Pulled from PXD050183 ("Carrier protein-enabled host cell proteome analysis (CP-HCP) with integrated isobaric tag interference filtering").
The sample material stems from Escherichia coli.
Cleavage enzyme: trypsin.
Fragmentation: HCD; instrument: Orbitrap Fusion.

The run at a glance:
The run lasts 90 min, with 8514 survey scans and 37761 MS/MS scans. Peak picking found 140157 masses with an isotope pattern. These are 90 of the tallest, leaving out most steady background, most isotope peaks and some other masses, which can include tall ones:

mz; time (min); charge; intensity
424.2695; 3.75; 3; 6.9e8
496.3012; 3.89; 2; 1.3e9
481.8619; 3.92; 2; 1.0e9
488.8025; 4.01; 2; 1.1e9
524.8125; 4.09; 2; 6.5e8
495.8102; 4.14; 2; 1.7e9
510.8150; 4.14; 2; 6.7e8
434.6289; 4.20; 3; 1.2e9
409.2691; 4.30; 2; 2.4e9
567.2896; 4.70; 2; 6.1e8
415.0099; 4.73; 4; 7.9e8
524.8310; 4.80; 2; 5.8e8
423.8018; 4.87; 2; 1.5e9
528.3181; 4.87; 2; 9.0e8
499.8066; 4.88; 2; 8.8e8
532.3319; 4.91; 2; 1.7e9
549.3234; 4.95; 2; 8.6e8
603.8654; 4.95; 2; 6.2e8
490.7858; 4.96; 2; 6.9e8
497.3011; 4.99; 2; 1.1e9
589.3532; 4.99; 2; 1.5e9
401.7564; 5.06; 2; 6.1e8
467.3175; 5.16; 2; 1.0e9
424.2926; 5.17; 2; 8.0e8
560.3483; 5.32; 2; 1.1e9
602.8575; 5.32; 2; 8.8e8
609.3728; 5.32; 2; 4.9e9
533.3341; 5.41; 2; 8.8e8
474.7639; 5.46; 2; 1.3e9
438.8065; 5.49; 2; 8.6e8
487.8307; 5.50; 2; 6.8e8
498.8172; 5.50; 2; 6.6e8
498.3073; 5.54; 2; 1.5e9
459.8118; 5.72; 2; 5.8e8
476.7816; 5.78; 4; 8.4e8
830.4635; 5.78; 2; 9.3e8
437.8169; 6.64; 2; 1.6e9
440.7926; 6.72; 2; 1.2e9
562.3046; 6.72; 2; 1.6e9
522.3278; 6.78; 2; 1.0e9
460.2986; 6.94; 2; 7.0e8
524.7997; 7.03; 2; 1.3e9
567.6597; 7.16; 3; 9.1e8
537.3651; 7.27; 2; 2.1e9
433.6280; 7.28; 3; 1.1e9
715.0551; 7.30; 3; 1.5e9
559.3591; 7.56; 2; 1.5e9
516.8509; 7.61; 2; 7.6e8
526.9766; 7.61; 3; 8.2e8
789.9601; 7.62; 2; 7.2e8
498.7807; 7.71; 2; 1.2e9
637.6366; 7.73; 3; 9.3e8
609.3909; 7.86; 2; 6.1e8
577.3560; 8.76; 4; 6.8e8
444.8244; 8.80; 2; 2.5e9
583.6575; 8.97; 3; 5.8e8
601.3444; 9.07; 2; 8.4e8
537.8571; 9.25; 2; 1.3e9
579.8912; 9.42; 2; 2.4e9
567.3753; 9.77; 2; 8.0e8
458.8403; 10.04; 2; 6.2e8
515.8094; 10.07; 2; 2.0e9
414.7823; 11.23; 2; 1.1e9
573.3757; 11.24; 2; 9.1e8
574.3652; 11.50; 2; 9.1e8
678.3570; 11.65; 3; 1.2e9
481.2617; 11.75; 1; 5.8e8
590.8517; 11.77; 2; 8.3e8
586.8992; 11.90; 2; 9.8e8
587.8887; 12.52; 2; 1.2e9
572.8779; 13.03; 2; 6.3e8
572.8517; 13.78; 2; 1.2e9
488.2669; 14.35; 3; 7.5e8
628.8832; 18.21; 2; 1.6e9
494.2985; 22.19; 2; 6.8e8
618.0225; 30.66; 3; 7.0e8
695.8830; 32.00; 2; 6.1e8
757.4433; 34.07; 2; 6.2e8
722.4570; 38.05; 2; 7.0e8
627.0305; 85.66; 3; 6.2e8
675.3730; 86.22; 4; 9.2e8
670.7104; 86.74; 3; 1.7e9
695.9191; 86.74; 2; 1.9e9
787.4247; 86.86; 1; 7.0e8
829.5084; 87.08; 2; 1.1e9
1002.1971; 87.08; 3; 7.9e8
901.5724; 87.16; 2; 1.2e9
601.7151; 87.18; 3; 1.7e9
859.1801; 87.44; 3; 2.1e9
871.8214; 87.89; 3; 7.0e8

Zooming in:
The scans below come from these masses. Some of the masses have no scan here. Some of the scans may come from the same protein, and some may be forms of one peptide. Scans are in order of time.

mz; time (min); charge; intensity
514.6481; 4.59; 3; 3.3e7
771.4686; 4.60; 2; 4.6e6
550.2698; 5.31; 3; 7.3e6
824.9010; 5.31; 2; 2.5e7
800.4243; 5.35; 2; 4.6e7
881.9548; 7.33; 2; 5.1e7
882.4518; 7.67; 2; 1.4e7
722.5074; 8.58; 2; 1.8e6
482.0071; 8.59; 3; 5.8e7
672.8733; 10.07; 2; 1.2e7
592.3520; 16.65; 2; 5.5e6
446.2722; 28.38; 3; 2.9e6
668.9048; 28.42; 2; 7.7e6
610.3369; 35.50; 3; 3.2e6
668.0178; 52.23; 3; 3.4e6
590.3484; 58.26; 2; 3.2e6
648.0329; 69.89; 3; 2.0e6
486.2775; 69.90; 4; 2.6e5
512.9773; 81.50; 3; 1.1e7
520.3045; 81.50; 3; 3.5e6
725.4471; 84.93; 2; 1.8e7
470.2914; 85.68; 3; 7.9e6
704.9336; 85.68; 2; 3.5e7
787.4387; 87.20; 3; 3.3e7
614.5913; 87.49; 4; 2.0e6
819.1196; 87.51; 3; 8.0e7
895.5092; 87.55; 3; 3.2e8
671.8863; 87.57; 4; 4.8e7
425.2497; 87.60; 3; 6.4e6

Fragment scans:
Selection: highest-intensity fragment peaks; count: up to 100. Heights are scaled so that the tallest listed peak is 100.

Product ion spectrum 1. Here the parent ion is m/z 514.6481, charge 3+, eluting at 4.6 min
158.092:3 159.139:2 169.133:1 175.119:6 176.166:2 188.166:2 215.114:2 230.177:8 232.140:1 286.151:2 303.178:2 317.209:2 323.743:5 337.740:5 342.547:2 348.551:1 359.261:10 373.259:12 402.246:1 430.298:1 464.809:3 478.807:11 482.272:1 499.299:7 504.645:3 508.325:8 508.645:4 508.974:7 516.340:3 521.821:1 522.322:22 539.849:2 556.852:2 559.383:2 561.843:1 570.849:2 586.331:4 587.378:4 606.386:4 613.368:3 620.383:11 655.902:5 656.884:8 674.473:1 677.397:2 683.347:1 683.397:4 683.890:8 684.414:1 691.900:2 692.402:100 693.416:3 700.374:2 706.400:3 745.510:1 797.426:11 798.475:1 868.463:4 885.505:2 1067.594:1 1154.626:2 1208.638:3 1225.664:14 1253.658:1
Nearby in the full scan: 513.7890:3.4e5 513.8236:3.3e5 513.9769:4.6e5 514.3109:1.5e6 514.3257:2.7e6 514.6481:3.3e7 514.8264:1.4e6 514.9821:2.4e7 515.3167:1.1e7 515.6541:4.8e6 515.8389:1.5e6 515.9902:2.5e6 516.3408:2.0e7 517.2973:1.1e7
Best candidate: (tmt)-SK(tmt)APNSPVAGR
ID confidence: very high, 99%
From: Phosphate acetyltransferase (pta, P0A9M8)
Peak annotations:
b6²⁺ 522.32
b3²⁺ 373.26
b5²⁺ 478.81
y8 797.43
b8²⁺ 620.38
p-NH3³⁺ 508.97
y5 499.30
y1 175.12
b2²⁺ 337.74
b9²⁺ 655.90
p-H2O³⁺ 508.65
y9 868.46
y6 586.33
y1-NH3 158.09
y10²⁺ 613.37
y7 700.37
y3-NH3 286.15
y2-NH3 215.11
b7²⁺ 570.85
y3 303.18
b1 317.21
b10²⁺ 684.41
b7-H2O²⁺ 561.84
y7-NH3 683.35
y2 232.14
b3 745.51
y4 402.25
y5-NH3 482.27
b2 674.47

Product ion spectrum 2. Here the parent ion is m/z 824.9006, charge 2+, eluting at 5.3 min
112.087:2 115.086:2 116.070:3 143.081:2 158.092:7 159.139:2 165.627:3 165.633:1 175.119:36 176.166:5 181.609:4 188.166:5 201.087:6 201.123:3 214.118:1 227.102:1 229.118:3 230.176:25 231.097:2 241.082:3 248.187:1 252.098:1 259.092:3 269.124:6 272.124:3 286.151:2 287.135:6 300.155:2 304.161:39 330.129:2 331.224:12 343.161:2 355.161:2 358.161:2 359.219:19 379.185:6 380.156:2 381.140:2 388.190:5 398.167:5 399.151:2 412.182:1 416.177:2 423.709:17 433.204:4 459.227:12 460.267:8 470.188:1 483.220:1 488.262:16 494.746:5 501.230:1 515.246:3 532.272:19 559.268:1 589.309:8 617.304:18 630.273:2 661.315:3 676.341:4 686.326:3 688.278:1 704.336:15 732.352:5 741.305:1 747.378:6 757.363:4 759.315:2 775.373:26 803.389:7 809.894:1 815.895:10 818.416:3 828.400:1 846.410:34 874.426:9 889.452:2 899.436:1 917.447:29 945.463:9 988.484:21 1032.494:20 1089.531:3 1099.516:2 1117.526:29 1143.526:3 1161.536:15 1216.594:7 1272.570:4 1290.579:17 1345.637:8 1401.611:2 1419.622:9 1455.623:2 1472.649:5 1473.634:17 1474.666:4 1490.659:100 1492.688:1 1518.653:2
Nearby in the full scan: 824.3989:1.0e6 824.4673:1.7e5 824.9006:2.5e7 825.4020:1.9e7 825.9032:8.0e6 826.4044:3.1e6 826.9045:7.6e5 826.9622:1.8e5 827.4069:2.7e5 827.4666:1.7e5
Best candidate: (tmt)-EEESAAAAEVEER
ID confidence: very high, 99%
From: DNA-binding protein H-NS (hns, P0ACG0)
Peak annotations:
y2 304.16
y1 175.12
b6 846.41
b9 1117.53
b7 917.45
b5 775.37
b8 988.48
y10 1032.49
y4 532.27
b1 359.22
b3 617.30
y12 1290.58
b2 488.26
b4 704.34
y11 1161.54
a1 331.22
p-H2O²⁺ 815.90
y8 874.43
y9 945.46
a2 460.27
a3 589.31
b11 1345.64
y7 803.39
b10 1216.59
y1-NH3 158.09
y2-NH3 287.14
int AE 201.09
y6 732.35
b5-H2O 757.36
y3 433.20
b12 1474.67
y12-H2O 1272.57
a9 1089.53
int AAE 272.12
int EE 259.09
int EV 229.12
b4-H2O 686.33
y5 661.32
y11-H2O 1143.53
y4-NH3 515.25
int EE-H2O 241.08
int EV-CO 201.12
int AAAE 343.16
y3-NH3 416.18
int AA 143.08
int AEV 300.16
a7 889.45
y2-H2O 286.15
b9-H2O 1099.52
int AA-CO 115.09
y6-NH3²⁺ 358.16
Imm-R-NH3 112.09
int EE-CO 231.10
b7-H2O 899.44
b6-H2O 828.40
int AAA 214.12

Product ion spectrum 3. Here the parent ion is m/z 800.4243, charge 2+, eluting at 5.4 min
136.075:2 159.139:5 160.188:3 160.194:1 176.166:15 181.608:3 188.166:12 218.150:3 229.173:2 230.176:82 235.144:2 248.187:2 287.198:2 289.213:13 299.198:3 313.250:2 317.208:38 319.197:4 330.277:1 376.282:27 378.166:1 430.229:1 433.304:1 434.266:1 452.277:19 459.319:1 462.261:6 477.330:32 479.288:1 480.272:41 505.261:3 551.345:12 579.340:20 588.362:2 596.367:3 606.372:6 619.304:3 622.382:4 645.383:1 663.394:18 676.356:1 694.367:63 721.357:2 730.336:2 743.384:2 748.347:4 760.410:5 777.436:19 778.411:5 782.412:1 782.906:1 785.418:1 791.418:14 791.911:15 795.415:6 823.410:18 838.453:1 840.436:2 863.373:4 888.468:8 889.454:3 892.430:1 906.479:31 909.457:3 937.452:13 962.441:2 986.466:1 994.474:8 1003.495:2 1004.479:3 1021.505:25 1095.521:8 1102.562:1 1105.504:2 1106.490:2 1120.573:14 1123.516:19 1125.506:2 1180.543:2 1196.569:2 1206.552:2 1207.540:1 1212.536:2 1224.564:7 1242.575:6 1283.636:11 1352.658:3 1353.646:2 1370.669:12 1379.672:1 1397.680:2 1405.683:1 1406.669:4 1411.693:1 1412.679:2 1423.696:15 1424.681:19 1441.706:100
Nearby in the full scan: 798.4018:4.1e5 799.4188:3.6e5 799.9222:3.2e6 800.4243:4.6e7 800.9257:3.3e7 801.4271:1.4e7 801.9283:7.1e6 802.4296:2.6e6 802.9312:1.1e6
Best candidate: (tmt)-SYVDENGETK(tmt)
ID confidence: very high, 99%
From: DNA-binding protein H-NS (hns, P0ACG0)
Peak annotations:
b4 694.37
b2 480.27
b1 317.21
y2 477.33
y6 906.48
y1 376.28
y7 1021.51
b3 579.34
a2 452.28
y5 777.44
b8 1123.52
y4 663.39
b5 823.41
p-NH3²⁺ 791.91
y8 1120.57
p-H2O²⁺ 791.42
a1 289.21
b6 937.45
a3 551.35
y9 1283.64
b7 994.47
a8 1095.52
y6-H2O 888.47
b9 1224.56
y3 606.37
b2-H2O 462.26
a5 795.42
y5-NH3 760.41
y7-NH3 1004.48
y6-NH3 889.45
a6 909.46
y3-H2O 588.36
y7-H2O 1003.50
Imm-Y 136.08
b9-H2O 1206.55
a9 1196.57
b8-NH3 1106.49
b8-H2O 1105.50
y2-H2O 459.32
y8-H2O 1102.56
b4-H2O 676.36
int YVD 378.17
y4-H2O 645.38
b9-NH3 1207.54

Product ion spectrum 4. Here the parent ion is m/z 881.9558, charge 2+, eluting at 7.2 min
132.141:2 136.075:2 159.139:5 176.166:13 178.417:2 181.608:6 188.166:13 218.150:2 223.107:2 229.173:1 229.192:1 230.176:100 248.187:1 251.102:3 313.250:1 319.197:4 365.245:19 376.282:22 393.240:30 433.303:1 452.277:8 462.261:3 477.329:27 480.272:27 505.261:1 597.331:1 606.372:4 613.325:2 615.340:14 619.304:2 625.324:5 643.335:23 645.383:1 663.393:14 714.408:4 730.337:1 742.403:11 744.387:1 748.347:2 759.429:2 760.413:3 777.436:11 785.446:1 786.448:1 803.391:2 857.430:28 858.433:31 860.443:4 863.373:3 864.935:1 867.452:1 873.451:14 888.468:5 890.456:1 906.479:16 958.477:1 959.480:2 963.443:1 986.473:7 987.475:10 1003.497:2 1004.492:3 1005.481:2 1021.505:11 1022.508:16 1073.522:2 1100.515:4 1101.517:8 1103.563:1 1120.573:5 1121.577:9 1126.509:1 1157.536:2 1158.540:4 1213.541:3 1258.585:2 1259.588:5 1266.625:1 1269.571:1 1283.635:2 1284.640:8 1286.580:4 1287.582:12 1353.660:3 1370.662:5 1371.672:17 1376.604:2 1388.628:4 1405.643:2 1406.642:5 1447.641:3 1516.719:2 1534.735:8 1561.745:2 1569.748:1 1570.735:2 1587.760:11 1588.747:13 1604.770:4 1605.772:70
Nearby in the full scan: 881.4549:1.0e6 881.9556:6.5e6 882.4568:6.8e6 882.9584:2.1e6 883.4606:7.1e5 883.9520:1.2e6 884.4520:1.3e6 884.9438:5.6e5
Relative to scan 3, this peptide measures about 163.06 Da heavier. Recurring here: scan 3's y2, y3, y4, y5, y6, y7, y8 and y9. Shifted by that mass: scan 3's b1 to 480.27 (b2 here), b2 to 643.34 (b3 here), b3 to 742.40 (b4 here), b4 to 857.43 (b5 here), b5 to 986.47 (b6 here).
Best candidate: (tmt)-YSYVDENGETK(tmt)
ID confidence: very high, 99%
From: DNA-binding protein H-NS (hns, P0ACG0)
Peak annotations:
b1 393.24
b5 857.43
y2 477.33
b2 480.27
b3 643.34
y1 376.28
a1 365.25
y6 906.48
p-NH3²⁺ 873.45
a3 615.34
y4 663.39
y7 1021.51
b4 742.40
y5 777.44
a2 452.28
b6 986.47
y8 1120.57
y6-H2O 888.47
b3-H2O 625.32
y10 1370.66
a4 714.41
y3 606.37
b9 1286.58
b7 1100.52
b2-H2O 462.26
y7-NH3 1004.49
y5-NH3 760.41
y10-NH3 1353.66
int SY 251.10
y9 1283.64
b8 1157.54
int SY-CO 223.11
y7-H2O 1003.50
a9 1258.59
y5-H2O 759.43
Imm-Y 136.08
y8-NH3 1103.56
a6 958.48
b9-NH3 1269.57
y4-H2O 645.38
y9-NH3 1266.63

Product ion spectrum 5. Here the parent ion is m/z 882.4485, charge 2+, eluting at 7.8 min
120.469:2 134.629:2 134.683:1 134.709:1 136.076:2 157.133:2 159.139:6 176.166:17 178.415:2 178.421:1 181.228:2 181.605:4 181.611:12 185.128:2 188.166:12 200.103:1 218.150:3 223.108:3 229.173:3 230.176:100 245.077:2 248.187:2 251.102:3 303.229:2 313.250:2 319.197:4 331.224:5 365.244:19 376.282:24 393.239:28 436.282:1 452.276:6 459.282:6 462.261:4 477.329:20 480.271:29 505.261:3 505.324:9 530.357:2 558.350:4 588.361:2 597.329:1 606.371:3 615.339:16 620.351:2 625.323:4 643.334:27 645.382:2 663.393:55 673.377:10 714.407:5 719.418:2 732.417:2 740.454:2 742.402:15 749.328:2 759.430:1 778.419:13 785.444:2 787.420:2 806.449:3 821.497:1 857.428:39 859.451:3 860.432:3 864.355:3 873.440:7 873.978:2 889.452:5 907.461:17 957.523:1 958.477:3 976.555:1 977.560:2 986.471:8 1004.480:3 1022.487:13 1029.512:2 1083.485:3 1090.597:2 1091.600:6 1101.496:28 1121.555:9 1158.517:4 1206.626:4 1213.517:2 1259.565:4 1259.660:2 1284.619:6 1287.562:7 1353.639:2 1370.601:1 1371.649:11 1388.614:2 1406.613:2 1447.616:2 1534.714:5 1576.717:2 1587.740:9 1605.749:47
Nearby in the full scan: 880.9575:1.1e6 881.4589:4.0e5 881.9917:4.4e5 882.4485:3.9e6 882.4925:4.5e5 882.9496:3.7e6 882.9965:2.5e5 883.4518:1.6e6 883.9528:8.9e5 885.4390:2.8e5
Compared with scan 4, the neutral mass is about 0.99 Da heavier. Recurring here: scan 4's b3, b4, b5, b6, y1, y2, y3 and y4. Moved by the same mass: that scan's b7 to 1101.50, b8 to 1158.52, b9 to 1287.56, y5 to 778.42, y6 to 907.46.
Best candidate: (tmt)-YSYVDEN(deam)GETK(tmt)
ID confidence: very high, 99%
From: DNA-binding protein H-NS (hns, P0ACG0)
Peak annotations:
y4 663.39
b5 857.43
b2 480.27
b7 1101.50
b1 393.24
b3 643.33
y1 376.28
y2 477.33
a1 365.24
y6 907.46
a3 615.34
b4 742.40
y5 778.42
y7 1022.49
y10 1371.65
y8 1121.56
b6 986.47
p-H2O²⁺ 873.44
b9 1287.56
y9 1284.62
a2 452.28
y6-H2O 889.45
a4 714.41
b8 1158.52
a9 1259.57
b3-H2O 625.32
b2-H2O 462.26
y3 606.37
int SY 251.10
y7-H2O 1004.48
a6 958.48
int SY-CO 223.11
b7-H2O 1083.49
Imm-Y 136.08
y3-H2O 588.36
y4-H2O 645.38
int DE 245.08
y10-H2O 1353.64
b10 1388.61
b10-H2O 1370.60

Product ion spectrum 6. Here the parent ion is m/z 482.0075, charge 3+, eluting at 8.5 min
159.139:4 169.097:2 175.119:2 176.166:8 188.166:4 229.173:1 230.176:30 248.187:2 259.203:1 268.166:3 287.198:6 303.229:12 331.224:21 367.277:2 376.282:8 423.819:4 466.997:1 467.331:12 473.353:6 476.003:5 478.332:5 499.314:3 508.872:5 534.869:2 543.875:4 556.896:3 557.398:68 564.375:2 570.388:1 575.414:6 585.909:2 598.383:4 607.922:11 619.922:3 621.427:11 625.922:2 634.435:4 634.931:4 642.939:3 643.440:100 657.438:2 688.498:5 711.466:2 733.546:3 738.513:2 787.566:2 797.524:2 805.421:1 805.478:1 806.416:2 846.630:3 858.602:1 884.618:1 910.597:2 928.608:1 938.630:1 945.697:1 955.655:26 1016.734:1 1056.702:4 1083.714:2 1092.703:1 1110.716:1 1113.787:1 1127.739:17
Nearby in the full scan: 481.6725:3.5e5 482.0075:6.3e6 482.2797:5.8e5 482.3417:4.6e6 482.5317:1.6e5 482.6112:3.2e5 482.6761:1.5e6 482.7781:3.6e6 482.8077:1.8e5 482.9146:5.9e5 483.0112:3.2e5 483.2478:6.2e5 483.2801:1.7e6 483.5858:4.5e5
Best candidate: (tmt)-TPAVIK(tmt)K(tmt)
ID confidence: very high, 99%
From: DNA-binding protein H-NS (hns, P0ACG0)
Peak annotations:
y6²⁺ 557.40
b1 331.22
a1 303.23
y1 376.28
y4²⁺ 473.35
y5²⁺ 508.87
p-H2O³⁺ 476.00
y3²⁺ 423.82
b4 598.38
b3 499.31
y3 846.63
y2 733.55
b6²⁺ 534.87
int PAVIK(tmt) 738.51
b5 711.47
y2²⁺ 367.28
y4 945.70
y6 1113.79
a4 570.39
y5 1016.73

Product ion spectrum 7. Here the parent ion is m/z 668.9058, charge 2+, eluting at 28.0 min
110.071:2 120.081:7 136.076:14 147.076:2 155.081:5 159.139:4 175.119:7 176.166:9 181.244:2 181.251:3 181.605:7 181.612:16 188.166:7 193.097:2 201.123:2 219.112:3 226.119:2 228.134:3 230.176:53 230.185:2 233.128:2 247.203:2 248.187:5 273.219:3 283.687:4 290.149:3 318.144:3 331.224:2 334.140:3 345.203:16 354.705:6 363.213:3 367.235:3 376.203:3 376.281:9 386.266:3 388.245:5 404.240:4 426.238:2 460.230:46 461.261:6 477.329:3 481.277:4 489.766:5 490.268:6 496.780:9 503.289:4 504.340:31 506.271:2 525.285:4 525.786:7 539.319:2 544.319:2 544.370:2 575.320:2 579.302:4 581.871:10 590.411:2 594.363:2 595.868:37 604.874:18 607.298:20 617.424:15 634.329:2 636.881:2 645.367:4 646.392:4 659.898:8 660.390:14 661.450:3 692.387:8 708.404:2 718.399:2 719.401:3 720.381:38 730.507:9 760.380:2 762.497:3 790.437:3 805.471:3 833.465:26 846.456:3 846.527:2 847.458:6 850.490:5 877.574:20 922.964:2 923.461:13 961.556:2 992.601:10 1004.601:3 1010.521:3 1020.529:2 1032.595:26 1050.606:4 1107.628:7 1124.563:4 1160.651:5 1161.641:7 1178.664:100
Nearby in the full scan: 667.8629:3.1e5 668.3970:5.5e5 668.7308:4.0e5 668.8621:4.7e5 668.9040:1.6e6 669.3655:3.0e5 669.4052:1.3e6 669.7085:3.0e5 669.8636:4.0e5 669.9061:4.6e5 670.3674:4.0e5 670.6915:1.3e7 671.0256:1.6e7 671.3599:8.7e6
Best candidate: (tmt)-DDFLIK(tmt)Q
ID confidence: very high, 99%
From: DNA-binding protein H-NS (hns, P0ACG0)
Peak annotations:
b2 460.23
b4 720.38
b6²⁺ 595.87
y2 504.34
b5 833.47
b3 607.30
y5 877.57
b1 345.20
y3 617.42
p-NH3²⁺ 660.39
y6 992.60
y4 730.51
a4 692.39
p-H2O²⁺ 659.90
Imm-F 120.08
a3 579.30
a5 805.47
y1 147.08

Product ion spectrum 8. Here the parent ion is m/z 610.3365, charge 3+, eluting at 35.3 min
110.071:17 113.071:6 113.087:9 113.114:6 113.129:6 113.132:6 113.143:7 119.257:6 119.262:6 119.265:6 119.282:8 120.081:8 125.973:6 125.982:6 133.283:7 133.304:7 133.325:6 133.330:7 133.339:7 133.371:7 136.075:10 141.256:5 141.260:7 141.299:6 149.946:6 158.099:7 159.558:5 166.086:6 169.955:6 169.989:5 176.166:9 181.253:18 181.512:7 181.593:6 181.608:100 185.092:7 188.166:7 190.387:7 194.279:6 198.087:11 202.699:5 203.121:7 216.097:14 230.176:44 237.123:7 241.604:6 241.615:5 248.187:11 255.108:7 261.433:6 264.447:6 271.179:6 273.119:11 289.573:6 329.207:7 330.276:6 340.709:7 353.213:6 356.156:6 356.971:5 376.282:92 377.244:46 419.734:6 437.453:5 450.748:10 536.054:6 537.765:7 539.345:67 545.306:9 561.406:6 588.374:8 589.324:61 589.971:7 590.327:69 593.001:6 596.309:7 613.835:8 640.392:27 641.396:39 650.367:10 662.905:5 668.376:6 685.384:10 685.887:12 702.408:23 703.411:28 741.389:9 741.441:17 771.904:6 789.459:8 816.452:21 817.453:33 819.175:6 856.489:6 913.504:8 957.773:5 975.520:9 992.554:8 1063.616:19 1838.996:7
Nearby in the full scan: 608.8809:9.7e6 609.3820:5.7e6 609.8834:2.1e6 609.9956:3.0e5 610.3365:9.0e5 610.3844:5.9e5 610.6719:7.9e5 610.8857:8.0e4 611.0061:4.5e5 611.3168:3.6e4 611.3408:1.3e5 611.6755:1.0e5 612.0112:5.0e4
Best candidate: (tmt)-FPDLNTGNTTYK(tmt)
ID confidence: very high, 99%
From: Phosphate acetyltransferase (pta, P0A9M8)
Peak annotations:
y1 376.28
y2 539.35
b3 589.32
b1 377.24
y3 640.39
b4 702.41
b5 816.45
y4 741.44
Imm-Y 136.08
Imm-F 120.08
y5-NH3²⁺ 419.73

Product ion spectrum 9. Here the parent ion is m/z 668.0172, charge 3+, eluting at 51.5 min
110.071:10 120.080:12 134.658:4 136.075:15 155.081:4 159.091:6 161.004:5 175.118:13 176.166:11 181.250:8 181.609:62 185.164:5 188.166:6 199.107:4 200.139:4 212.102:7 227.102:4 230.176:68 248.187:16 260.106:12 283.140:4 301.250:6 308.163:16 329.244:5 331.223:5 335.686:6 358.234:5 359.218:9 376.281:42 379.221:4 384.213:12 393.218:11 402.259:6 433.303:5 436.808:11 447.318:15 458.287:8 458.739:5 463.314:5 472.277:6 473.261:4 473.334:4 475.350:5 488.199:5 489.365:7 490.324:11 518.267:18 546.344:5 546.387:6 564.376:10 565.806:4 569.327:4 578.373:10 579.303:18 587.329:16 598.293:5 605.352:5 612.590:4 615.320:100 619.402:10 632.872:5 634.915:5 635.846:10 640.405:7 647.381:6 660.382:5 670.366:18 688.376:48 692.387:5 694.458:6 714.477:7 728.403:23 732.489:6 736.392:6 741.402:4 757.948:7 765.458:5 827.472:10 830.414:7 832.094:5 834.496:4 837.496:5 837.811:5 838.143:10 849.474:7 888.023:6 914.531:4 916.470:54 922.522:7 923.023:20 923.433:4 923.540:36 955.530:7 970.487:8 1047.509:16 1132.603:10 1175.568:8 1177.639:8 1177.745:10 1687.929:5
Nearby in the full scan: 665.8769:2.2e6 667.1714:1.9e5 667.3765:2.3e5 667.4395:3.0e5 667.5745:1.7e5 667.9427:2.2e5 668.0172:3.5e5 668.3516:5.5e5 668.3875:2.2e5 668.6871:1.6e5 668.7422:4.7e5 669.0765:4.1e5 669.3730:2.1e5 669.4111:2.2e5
Best candidate: no peptide assigned

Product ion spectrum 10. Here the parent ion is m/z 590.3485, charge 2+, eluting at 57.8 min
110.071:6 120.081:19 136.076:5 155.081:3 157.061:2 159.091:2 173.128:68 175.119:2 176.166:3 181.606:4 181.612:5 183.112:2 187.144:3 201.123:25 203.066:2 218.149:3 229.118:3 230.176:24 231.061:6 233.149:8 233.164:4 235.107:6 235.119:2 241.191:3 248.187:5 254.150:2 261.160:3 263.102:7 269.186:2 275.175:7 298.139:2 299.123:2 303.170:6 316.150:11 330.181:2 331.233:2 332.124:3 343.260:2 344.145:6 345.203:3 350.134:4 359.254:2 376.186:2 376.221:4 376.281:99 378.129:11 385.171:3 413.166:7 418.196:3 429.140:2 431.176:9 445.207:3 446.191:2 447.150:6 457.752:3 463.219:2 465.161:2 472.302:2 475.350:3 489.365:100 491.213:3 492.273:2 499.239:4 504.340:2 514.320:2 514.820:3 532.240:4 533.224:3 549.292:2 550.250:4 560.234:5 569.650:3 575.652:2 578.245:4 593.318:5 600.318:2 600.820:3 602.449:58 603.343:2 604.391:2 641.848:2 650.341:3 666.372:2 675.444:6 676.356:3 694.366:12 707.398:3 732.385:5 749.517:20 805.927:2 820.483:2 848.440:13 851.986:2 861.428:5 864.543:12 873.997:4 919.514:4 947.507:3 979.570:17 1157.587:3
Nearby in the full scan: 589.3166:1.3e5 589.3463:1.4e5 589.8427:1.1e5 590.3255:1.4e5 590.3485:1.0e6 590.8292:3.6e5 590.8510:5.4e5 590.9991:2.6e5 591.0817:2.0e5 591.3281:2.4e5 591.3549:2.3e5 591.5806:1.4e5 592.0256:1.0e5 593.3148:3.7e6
Best candidate: SLDDFLIK(tmt)
ID confidence: very high, 99%
From: DNA-binding protein H-NS (hns, P0ACG0)
Peak annotations:
y2 489.37
y1 376.28
a2 173.13
y3 602.45
b2 201.12
y4 749.52
Imm-F 120.08
y6 979.57
y5 864.54
b3 316.15
int DDF 378.13
b4 431.18
b4-H2O 413.17
int DF 263.10
int DF-CO 235.11
int DD 231.06
int LDD 344.15
b5-H2O 560.23
int FL-CO 233.16
a5 550.25
b5 578.25
int FL 261.16
int LD 229.12
int LDDF 491.21
b3-H2O 298.14
int DFL 376.19
b2-H2O 183.11
y1-NH3 359.25
int DD-CO 203.07

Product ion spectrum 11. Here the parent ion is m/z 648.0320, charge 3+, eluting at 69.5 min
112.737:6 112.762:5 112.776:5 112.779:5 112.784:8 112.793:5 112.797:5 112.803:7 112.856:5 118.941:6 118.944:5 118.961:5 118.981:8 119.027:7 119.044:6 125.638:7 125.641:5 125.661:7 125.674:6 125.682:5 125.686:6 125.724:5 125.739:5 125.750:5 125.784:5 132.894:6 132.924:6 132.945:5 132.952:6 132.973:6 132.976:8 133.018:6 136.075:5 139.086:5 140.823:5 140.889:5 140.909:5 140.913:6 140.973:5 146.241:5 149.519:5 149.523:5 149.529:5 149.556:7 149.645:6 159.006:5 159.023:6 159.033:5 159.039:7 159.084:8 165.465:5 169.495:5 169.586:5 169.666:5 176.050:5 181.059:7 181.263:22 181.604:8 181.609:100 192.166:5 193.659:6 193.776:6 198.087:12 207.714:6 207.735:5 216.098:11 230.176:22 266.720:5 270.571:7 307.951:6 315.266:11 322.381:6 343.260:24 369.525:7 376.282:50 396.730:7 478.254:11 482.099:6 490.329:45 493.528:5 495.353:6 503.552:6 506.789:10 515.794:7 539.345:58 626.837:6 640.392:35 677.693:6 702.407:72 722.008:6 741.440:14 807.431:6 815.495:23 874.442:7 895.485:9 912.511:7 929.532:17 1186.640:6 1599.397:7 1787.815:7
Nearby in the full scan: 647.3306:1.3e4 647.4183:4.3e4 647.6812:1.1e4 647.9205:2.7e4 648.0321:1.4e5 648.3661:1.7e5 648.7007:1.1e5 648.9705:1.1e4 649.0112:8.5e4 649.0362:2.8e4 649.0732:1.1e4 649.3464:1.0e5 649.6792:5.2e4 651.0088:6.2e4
Compared with scan 8, the neutral mass is about 113.09 Da heavier. The peaks in common include that scan's y1, y2, y3 and y4. Shifted by that mass: that scan's b1 to 490.33 (b2 here), b3 to 702.41 (b4 here), b4 to 815.50 (b5 here), b5 to 929.53 (b6 here).
Best candidate: (tmt)-IFPDLNTGNTTYK(tmt)
ID confidence: very high, 99%
From: Phosphate acetyltransferase (pta, P0A9M8)
Peak annotations:
b4 702.41
y2 539.35
y1 376.28
b2 490.33
y3 640.39
b1 343.26
b5 815.50
b6 929.53
y4 741.44
a1 315.27
y6-NH3 895.49
y6 912.51
Imm-Y 136.08

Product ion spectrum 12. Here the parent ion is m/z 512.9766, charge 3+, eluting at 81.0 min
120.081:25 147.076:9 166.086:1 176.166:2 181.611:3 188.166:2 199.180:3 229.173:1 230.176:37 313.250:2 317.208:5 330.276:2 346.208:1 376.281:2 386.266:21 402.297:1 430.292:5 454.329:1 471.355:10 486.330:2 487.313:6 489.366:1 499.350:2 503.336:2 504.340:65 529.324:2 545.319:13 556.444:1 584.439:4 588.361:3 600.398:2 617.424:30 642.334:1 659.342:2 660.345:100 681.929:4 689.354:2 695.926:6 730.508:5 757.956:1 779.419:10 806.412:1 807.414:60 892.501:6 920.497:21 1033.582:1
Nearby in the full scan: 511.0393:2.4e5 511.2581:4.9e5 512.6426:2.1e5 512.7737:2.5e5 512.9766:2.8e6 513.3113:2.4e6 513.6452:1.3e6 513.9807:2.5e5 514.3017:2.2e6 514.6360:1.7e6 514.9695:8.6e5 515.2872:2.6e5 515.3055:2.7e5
Compared with scan 7, this peptide measures about 200.11 Da heavier. The peaks in common include that scan's y1, y2, y3 and y4. Shifted by that mass: scan 7's b1 to 545.32 (b3 here), b2 to 660.35 (b4 here), b3 to 807.41 (b5 here), b4 to 920.50 (b6 here), b5 to 1033.58 (b7 here).
Best candidate: (tmt)-SLDDFLIK(tmt)Q
ID confidence: very high, 99%
From: DNA-binding protein H-NS (hns, P0ACG0)
Peak annotations:
b4 660.35
y2 504.34
b5 807.41
y3 617.42
Imm-F 120.08
b6 920.50
b3 545.32
a5 779.42
int IK(tmt) 471.36
y1 147.08
a6 892.50
b8²⁺ 695.93
y2-NH3 487.31
b2 430.29
y4 730.51
b1 317.21
int LIK(tmt) 584.44
y2-H2O 486.33
y3-NH3 600.40
b7 1033.58
b4-H2O 642.33
a2 402.30

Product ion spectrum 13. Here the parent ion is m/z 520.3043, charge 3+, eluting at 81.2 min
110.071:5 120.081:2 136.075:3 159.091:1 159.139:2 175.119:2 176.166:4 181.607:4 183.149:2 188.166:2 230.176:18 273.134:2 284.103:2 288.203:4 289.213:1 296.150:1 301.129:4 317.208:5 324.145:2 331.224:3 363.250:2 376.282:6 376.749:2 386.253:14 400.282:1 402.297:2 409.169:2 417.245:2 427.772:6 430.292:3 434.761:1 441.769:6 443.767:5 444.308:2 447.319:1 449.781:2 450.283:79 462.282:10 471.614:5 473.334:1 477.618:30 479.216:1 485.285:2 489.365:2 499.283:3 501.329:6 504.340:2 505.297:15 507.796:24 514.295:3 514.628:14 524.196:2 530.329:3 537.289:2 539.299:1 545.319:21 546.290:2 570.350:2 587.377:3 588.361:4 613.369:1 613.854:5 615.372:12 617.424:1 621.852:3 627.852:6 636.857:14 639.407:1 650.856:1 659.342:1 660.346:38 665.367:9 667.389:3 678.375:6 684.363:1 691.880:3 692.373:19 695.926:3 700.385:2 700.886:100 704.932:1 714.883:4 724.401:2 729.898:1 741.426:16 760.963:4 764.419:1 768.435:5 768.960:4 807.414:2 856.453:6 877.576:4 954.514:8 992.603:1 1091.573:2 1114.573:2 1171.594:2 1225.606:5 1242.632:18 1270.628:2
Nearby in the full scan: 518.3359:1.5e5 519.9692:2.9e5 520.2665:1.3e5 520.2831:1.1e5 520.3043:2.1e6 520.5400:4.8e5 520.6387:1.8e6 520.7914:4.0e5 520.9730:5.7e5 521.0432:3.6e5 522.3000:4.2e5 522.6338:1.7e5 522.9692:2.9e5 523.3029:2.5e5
Best candidate: unidentified

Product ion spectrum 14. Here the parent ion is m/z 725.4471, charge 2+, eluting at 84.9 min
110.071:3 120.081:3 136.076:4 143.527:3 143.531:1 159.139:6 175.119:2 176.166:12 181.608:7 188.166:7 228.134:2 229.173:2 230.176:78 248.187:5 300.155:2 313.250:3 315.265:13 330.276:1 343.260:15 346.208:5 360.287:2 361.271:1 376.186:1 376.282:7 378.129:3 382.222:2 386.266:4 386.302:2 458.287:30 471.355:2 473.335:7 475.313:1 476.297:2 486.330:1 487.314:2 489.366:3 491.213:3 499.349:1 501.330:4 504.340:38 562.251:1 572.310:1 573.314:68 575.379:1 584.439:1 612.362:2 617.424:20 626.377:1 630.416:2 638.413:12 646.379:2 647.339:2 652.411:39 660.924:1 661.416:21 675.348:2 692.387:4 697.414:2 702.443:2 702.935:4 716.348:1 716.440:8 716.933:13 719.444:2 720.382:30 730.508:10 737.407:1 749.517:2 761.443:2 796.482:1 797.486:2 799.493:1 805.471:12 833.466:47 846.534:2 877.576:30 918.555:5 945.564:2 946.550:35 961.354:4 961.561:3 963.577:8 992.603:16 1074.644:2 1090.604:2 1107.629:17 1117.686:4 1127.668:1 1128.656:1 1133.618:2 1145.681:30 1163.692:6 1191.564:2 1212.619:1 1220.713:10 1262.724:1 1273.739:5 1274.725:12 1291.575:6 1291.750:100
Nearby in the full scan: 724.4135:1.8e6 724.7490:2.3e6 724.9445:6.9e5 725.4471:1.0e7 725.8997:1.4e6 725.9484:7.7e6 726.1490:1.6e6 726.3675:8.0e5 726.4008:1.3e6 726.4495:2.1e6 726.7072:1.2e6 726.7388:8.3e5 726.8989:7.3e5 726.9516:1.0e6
Against scan 12, the neutral mass is about 87.03 Da lighter. The peaks in common include scan 12's y2, y3 and y4. Shifted by that mass: scan 12's b2 to 343.26 (b1 here), b3 to 458.29 (b2 here), b4 to 573.31 (b3 here), b5 to 720.38 (b4 here), b6 to 833.47 (b5 here).
Best candidate: (tmt)-LDDFLIK(tmt)Q
ID confidence: very high, 99%
From: DNA-binding protein H-NS (hns, P0ACG0)
Peak annotations:
b3 573.31
b5 833.47
b7²⁺ 652.41
y2 504.34
b6 946.55
b4 720.38
b2 458.29
y5 877.58
y3 617.42
y7 1107.63
y6 992.60
b1 343.26
p-NH3²⁺ 716.93
a1 315.27
a5 805.47
y4 730.51
p-H2O²⁺ 716.44
a6 918.56
a4 692.39
Imm-F 120.08
int IK(tmt) 471.36
y2-NH3 487.31
y7-NH3 1090.60
int LIK(tmt) 584.44
int DFL 376.19
y2-H2O 486.33

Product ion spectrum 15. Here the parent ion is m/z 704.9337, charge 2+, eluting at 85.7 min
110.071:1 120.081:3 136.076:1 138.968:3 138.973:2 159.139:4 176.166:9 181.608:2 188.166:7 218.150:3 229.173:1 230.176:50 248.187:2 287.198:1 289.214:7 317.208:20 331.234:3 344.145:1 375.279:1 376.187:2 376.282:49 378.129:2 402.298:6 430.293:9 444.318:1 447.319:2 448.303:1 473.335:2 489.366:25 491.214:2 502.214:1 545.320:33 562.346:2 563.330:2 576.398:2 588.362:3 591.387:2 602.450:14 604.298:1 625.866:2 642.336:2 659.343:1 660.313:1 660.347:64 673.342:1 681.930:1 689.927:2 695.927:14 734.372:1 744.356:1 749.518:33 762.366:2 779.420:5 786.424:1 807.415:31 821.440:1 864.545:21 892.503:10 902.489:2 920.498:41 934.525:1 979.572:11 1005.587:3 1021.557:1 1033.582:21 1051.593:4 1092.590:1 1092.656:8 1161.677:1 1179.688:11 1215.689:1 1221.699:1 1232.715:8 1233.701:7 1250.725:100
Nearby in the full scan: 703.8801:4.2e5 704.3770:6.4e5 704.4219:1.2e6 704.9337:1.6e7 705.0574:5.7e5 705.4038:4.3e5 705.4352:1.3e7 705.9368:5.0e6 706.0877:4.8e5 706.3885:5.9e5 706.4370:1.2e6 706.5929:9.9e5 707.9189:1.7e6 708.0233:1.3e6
Relative to scan 10, the neutral mass is about 229.17 Da heavier. The peaks in common include scan 10's y1, y2, y3, y4, y5 and y6. Shifted by that mass: that scan's b2 to 430.29, b3 to 545.32, b4 to 660.35, b5 to 807.42.
Best candidate: (tmt)-SLDDFLIK(tmt)
ID confidence: very high, 99%
From: DNA-binding protein H-NS (hns, P0ACG0)
Peak annotations:
b4 660.35
y1 376.28
b6 920.50
y4 749.52
b3 545.32
b5 807.42
y2 489.37
y5 864.55
b7 1033.58
b1 317.21
y3 602.45
p-H2O²⁺ 695.93
y6 979.57
a6 892.50
b2 430.29
y7 1092.66
a1 289.21
a2 402.30
a5 779.42
a7 1005.59
Imm-F 120.08
b6-H2O 902.49
b4-H2O 642.34

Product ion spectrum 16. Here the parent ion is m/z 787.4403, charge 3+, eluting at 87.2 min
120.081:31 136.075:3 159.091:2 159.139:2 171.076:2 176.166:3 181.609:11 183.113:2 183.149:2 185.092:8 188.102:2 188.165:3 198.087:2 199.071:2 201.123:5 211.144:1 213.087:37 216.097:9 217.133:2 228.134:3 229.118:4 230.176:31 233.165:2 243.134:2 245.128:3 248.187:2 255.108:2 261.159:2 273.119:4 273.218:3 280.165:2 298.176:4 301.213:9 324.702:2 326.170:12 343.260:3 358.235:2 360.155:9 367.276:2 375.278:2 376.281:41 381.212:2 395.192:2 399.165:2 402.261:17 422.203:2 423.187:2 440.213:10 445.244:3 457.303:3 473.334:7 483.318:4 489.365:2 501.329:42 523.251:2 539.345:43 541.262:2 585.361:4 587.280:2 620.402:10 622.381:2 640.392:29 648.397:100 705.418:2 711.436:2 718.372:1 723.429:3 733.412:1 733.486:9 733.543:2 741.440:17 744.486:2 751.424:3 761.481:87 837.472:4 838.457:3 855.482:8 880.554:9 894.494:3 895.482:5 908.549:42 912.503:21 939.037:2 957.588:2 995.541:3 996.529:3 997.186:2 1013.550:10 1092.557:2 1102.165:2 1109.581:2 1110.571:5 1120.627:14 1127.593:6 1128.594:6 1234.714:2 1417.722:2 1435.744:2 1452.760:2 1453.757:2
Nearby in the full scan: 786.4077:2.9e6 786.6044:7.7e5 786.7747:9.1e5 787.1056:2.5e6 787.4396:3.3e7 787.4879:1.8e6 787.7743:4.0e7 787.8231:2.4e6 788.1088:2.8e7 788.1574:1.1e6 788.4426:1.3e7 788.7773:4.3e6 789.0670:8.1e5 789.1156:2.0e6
Relative to scan 11, the neutral mass is about 418.22 Da heavier. The peaks in common include that scan's y1, y2, y3, y4 and y6. Shifted by that mass: that scan's b1 to 761.48 (b5 here), b2 to 908.55 (b6 here), b4 to 1120.63 (b8 here).
Best candidate: (tmt)-ATVFIFPDLNTGNTTYK(tmt)
ID confidence: very high, 99%
From: Phosphate acetyltransferase (pta, P0A9M8)
Peak annotations:
b4 648.40
b5 761.48
y2 539.35
b3 501.33
b6 908.55
y1 376.28
int PD 213.09
Imm-F 120.08
y3 640.39
y6 912.50
y4 741.44
b2 402.26
b8 1120.63
int PDL 326.17
a4 620.40
y7 1013.55
a5 733.49
int NT 216.10
b1 301.21
int FPD 360.16
a6 880.55
y5 855.48
int PD-CO 185.09
a3 473.33
y8 13C 1128.59
y8 1127.59
y6-NH3 895.48
int TV 201.12
y8-NH3 1110.57
b3-H2O 483.32
int NTG 273.12
int DL 229.12
y5-H2O 837.47
int FP 245.13
y5-NH3 838.46
y6-H2O 894.49
y4-H2O 723.43
a1 273.22
y7-NH3 996.53
int LN 228.13
y7-H2O 995.54
Imm-Y 136.08
int FP-CO 217.13
y11 13C 1453.76
int NT-H2O 198.09
y3-H2O 622.38
y8-H2O 1109.58
y11 1452.76
int FI-CO 233.17
y11-NH3 1435.74
int NTG-H2O 255.11
int NT-CO 188.10
int FI 261.16
int PDLNT 541.26
int TV-H2O 183.11
y11-NH3²⁺ 718.37

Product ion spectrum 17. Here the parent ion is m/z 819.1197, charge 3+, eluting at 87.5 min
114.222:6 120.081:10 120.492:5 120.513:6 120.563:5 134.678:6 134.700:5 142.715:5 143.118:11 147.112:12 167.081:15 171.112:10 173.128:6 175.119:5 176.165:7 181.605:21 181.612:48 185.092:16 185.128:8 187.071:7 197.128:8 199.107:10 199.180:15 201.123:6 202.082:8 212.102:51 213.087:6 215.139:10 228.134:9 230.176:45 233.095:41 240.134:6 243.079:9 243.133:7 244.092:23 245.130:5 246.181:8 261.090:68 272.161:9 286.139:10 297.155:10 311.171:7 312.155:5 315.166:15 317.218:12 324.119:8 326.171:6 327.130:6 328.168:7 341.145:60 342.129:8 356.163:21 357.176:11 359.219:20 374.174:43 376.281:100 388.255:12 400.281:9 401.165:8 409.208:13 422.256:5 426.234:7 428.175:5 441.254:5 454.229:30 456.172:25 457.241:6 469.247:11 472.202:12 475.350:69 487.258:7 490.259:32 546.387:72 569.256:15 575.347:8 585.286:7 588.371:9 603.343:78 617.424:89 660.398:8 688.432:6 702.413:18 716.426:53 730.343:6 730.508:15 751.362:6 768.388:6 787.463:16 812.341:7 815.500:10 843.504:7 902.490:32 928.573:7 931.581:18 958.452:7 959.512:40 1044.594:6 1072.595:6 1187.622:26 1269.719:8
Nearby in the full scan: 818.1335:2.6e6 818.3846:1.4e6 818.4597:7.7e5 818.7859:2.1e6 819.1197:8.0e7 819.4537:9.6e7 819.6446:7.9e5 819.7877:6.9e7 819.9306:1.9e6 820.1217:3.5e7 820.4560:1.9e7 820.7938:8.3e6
Best candidate: EMLIADGIDPNELLNSLAAVK(tmt)
ID confidence: very high, 99%
From: DNA-binding protein H-NS (hns, P0ACG0)
Peak annotations:
y1 376.28
y4 617.42
y3 546.39
y2 475.35
b2 261.09
int PNE 341.15
b3 374.17
a2 233.10
int PNEL 454.23
int DPNE 456.17
int ADG 244.09
b3-H2O 356.16
y7 931.58
y5 730.51
int LNS 315.17
int NEL 357.18
b4-H2O 469.25
int DGI 286.14
int LNS-H2O 297.16
int SLA 272.16
b2-H2O 243.08
int DGID 401.17
b4 487.26
b9 958.45
int DPN 327.13
int IDP 326.17
b7 730.34

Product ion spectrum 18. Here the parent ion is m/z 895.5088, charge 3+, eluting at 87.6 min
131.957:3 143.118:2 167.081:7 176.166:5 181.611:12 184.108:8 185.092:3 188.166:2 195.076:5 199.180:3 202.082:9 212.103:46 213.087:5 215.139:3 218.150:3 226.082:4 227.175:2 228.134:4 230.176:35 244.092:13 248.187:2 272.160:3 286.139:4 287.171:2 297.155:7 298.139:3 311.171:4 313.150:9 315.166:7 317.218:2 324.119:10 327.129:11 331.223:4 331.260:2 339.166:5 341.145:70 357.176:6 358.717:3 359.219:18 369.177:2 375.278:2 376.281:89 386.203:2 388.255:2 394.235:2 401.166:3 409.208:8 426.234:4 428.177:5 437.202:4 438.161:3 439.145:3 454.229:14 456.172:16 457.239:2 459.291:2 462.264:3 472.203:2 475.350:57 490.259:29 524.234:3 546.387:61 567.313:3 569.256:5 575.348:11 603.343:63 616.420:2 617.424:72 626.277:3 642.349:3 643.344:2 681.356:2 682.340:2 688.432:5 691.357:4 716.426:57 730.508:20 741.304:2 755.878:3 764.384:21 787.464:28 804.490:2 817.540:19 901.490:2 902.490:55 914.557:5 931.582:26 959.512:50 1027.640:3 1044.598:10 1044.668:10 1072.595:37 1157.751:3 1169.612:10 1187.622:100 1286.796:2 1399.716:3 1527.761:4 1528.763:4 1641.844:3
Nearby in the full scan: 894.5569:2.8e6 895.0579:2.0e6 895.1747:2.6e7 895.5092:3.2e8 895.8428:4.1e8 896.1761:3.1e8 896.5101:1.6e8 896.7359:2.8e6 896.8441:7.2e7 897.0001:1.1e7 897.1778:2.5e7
Against scan 17, the neutral mass is about 229.17 Da heavier. Shared peaks include that scan's y1, y2, y3, y4, y5 and y7. Moved by the same mass: scan 17's b2 to 490.26, b3 to 603.34, b4 to 716.43, b7 to 959.51, b9 to 1187.62.
Best candidate: (tmt)-EMLIADGIDPNELLNSLAAVK(tmt)
ID confidence: very high, 99%
From: DNA-binding protein H-NS (hns, P0ACG0)
Peak annotations:
b9 1187.62
y1 376.28
y4 617.42
int PNE 341.15
b3 603.34
y3 546.39
y2 475.35
b4 716.43
b6 902.49
b7 959.51
int PN 212.10
b8 1072.60
b2 490.26
b5 787.46
y7 931.58
y5 730.51
y6 817.54
b1 359.22
int DPNE 456.17
int PNEL 454.23
int NE 244.09
a3 575.35
int DPN 327.13
y8 1044.67
a8 1044.60
b9-H2O 1169.61
int NS 202.08
int PN-CO 184.11
int LNS-H2O 297.16
int LNS 315.17
int NEL 357.18
int DP 213.09
y7-NH3 914.56
a4 688.43
int NEL-H2O 339.17
b12 13C 1528.76
int NE-H2O 226.08
int DGI 286.14
a1 331.22
int LN 228.13
b12 1527.76
int DP-CO 185.09
a2 462.26
int LI-CO 199.18
y9 1157.75
int DGID 401.17
int SLA 272.16
y8-NH3 1027.64
int LI 227.18
int NSLA 386.20
y10 1286.80

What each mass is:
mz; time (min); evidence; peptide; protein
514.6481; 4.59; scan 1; (tmt)-SK(tmt)APNSPVAGR; pta
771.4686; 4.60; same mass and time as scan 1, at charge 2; (tmt)-SK(tmt)APNSPVAGR; pta
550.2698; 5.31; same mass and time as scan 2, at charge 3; (tmt)-EEESAAAAEVEER; hns
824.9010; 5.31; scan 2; (tmt)-EEESAAAAEVEER; hns
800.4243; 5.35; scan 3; (tmt)-SYVDENGETK(tmt); hns
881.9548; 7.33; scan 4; (tmt)-YSYVDENGETK(tmt); hns
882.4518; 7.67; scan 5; (tmt)-YSYVDEN(deam)GETK(tmt); hns
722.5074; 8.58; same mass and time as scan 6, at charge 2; (tmt)-TPAVIK(tmt)K(tmt); hns
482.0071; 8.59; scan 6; (tmt)-TPAVIK(tmt)K(tmt); hns
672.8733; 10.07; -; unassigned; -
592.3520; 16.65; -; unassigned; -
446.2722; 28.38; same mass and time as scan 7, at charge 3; (tmt)-DDFLIK(tmt)Q; hns
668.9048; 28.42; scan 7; (tmt)-DDFLIK(tmt)Q; hns
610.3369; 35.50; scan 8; (tmt)-FPDLNTGNTTYK(tmt); pta
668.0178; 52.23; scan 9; unassigned; -
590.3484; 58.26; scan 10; SLDDFLIK(tmt); hns
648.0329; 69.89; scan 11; (tmt)-IFPDLNTGNTTYK(tmt); pta
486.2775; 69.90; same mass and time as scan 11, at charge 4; (tmt)-IFPDLNTGNTTYK(tmt); pta
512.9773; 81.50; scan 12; (tmt)-SLDDFLIK(tmt)Q; hns
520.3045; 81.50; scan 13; unassigned; -
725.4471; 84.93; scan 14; (tmt)-LDDFLIK(tmt)Q; hns
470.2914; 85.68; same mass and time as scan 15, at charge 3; (tmt)-SLDDFLIK(tmt); hns
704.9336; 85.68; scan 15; (tmt)-SLDDFLIK(tmt); hns
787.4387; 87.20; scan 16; (tmt)-ATVFIFPDLNTGNTTYK(tmt); pta
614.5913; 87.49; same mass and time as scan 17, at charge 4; EMLIADGIDPNELLNSLAAVK(tmt); hns
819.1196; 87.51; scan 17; EMLIADGIDPNELLNSLAAVK(tmt); hns
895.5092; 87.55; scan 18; (tmt)-EMLIADGIDPNELLNSLAAVK(tmt); hns
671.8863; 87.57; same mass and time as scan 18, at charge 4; (tmt)-EMLIADGIDPNELLNSLAAVK(tmt); hns
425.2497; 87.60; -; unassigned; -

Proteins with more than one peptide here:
- Scans 1, 8, 11 and 16: 4 peptides of Phosphate acetyltransferase (pta, P0A9M8). These scans cover residues 638-665 of its 714 residues.
- Scans 2, 3, 4, 5, 6, 7, 10, 12, 14, 15, 17 and 18: 9 peptides of DNA-binding protein H-NS (hns, P0ACG0). These scans cover residues 42-54, 63-83, 97-107, 115-121 and 129-137 of its 137 residues.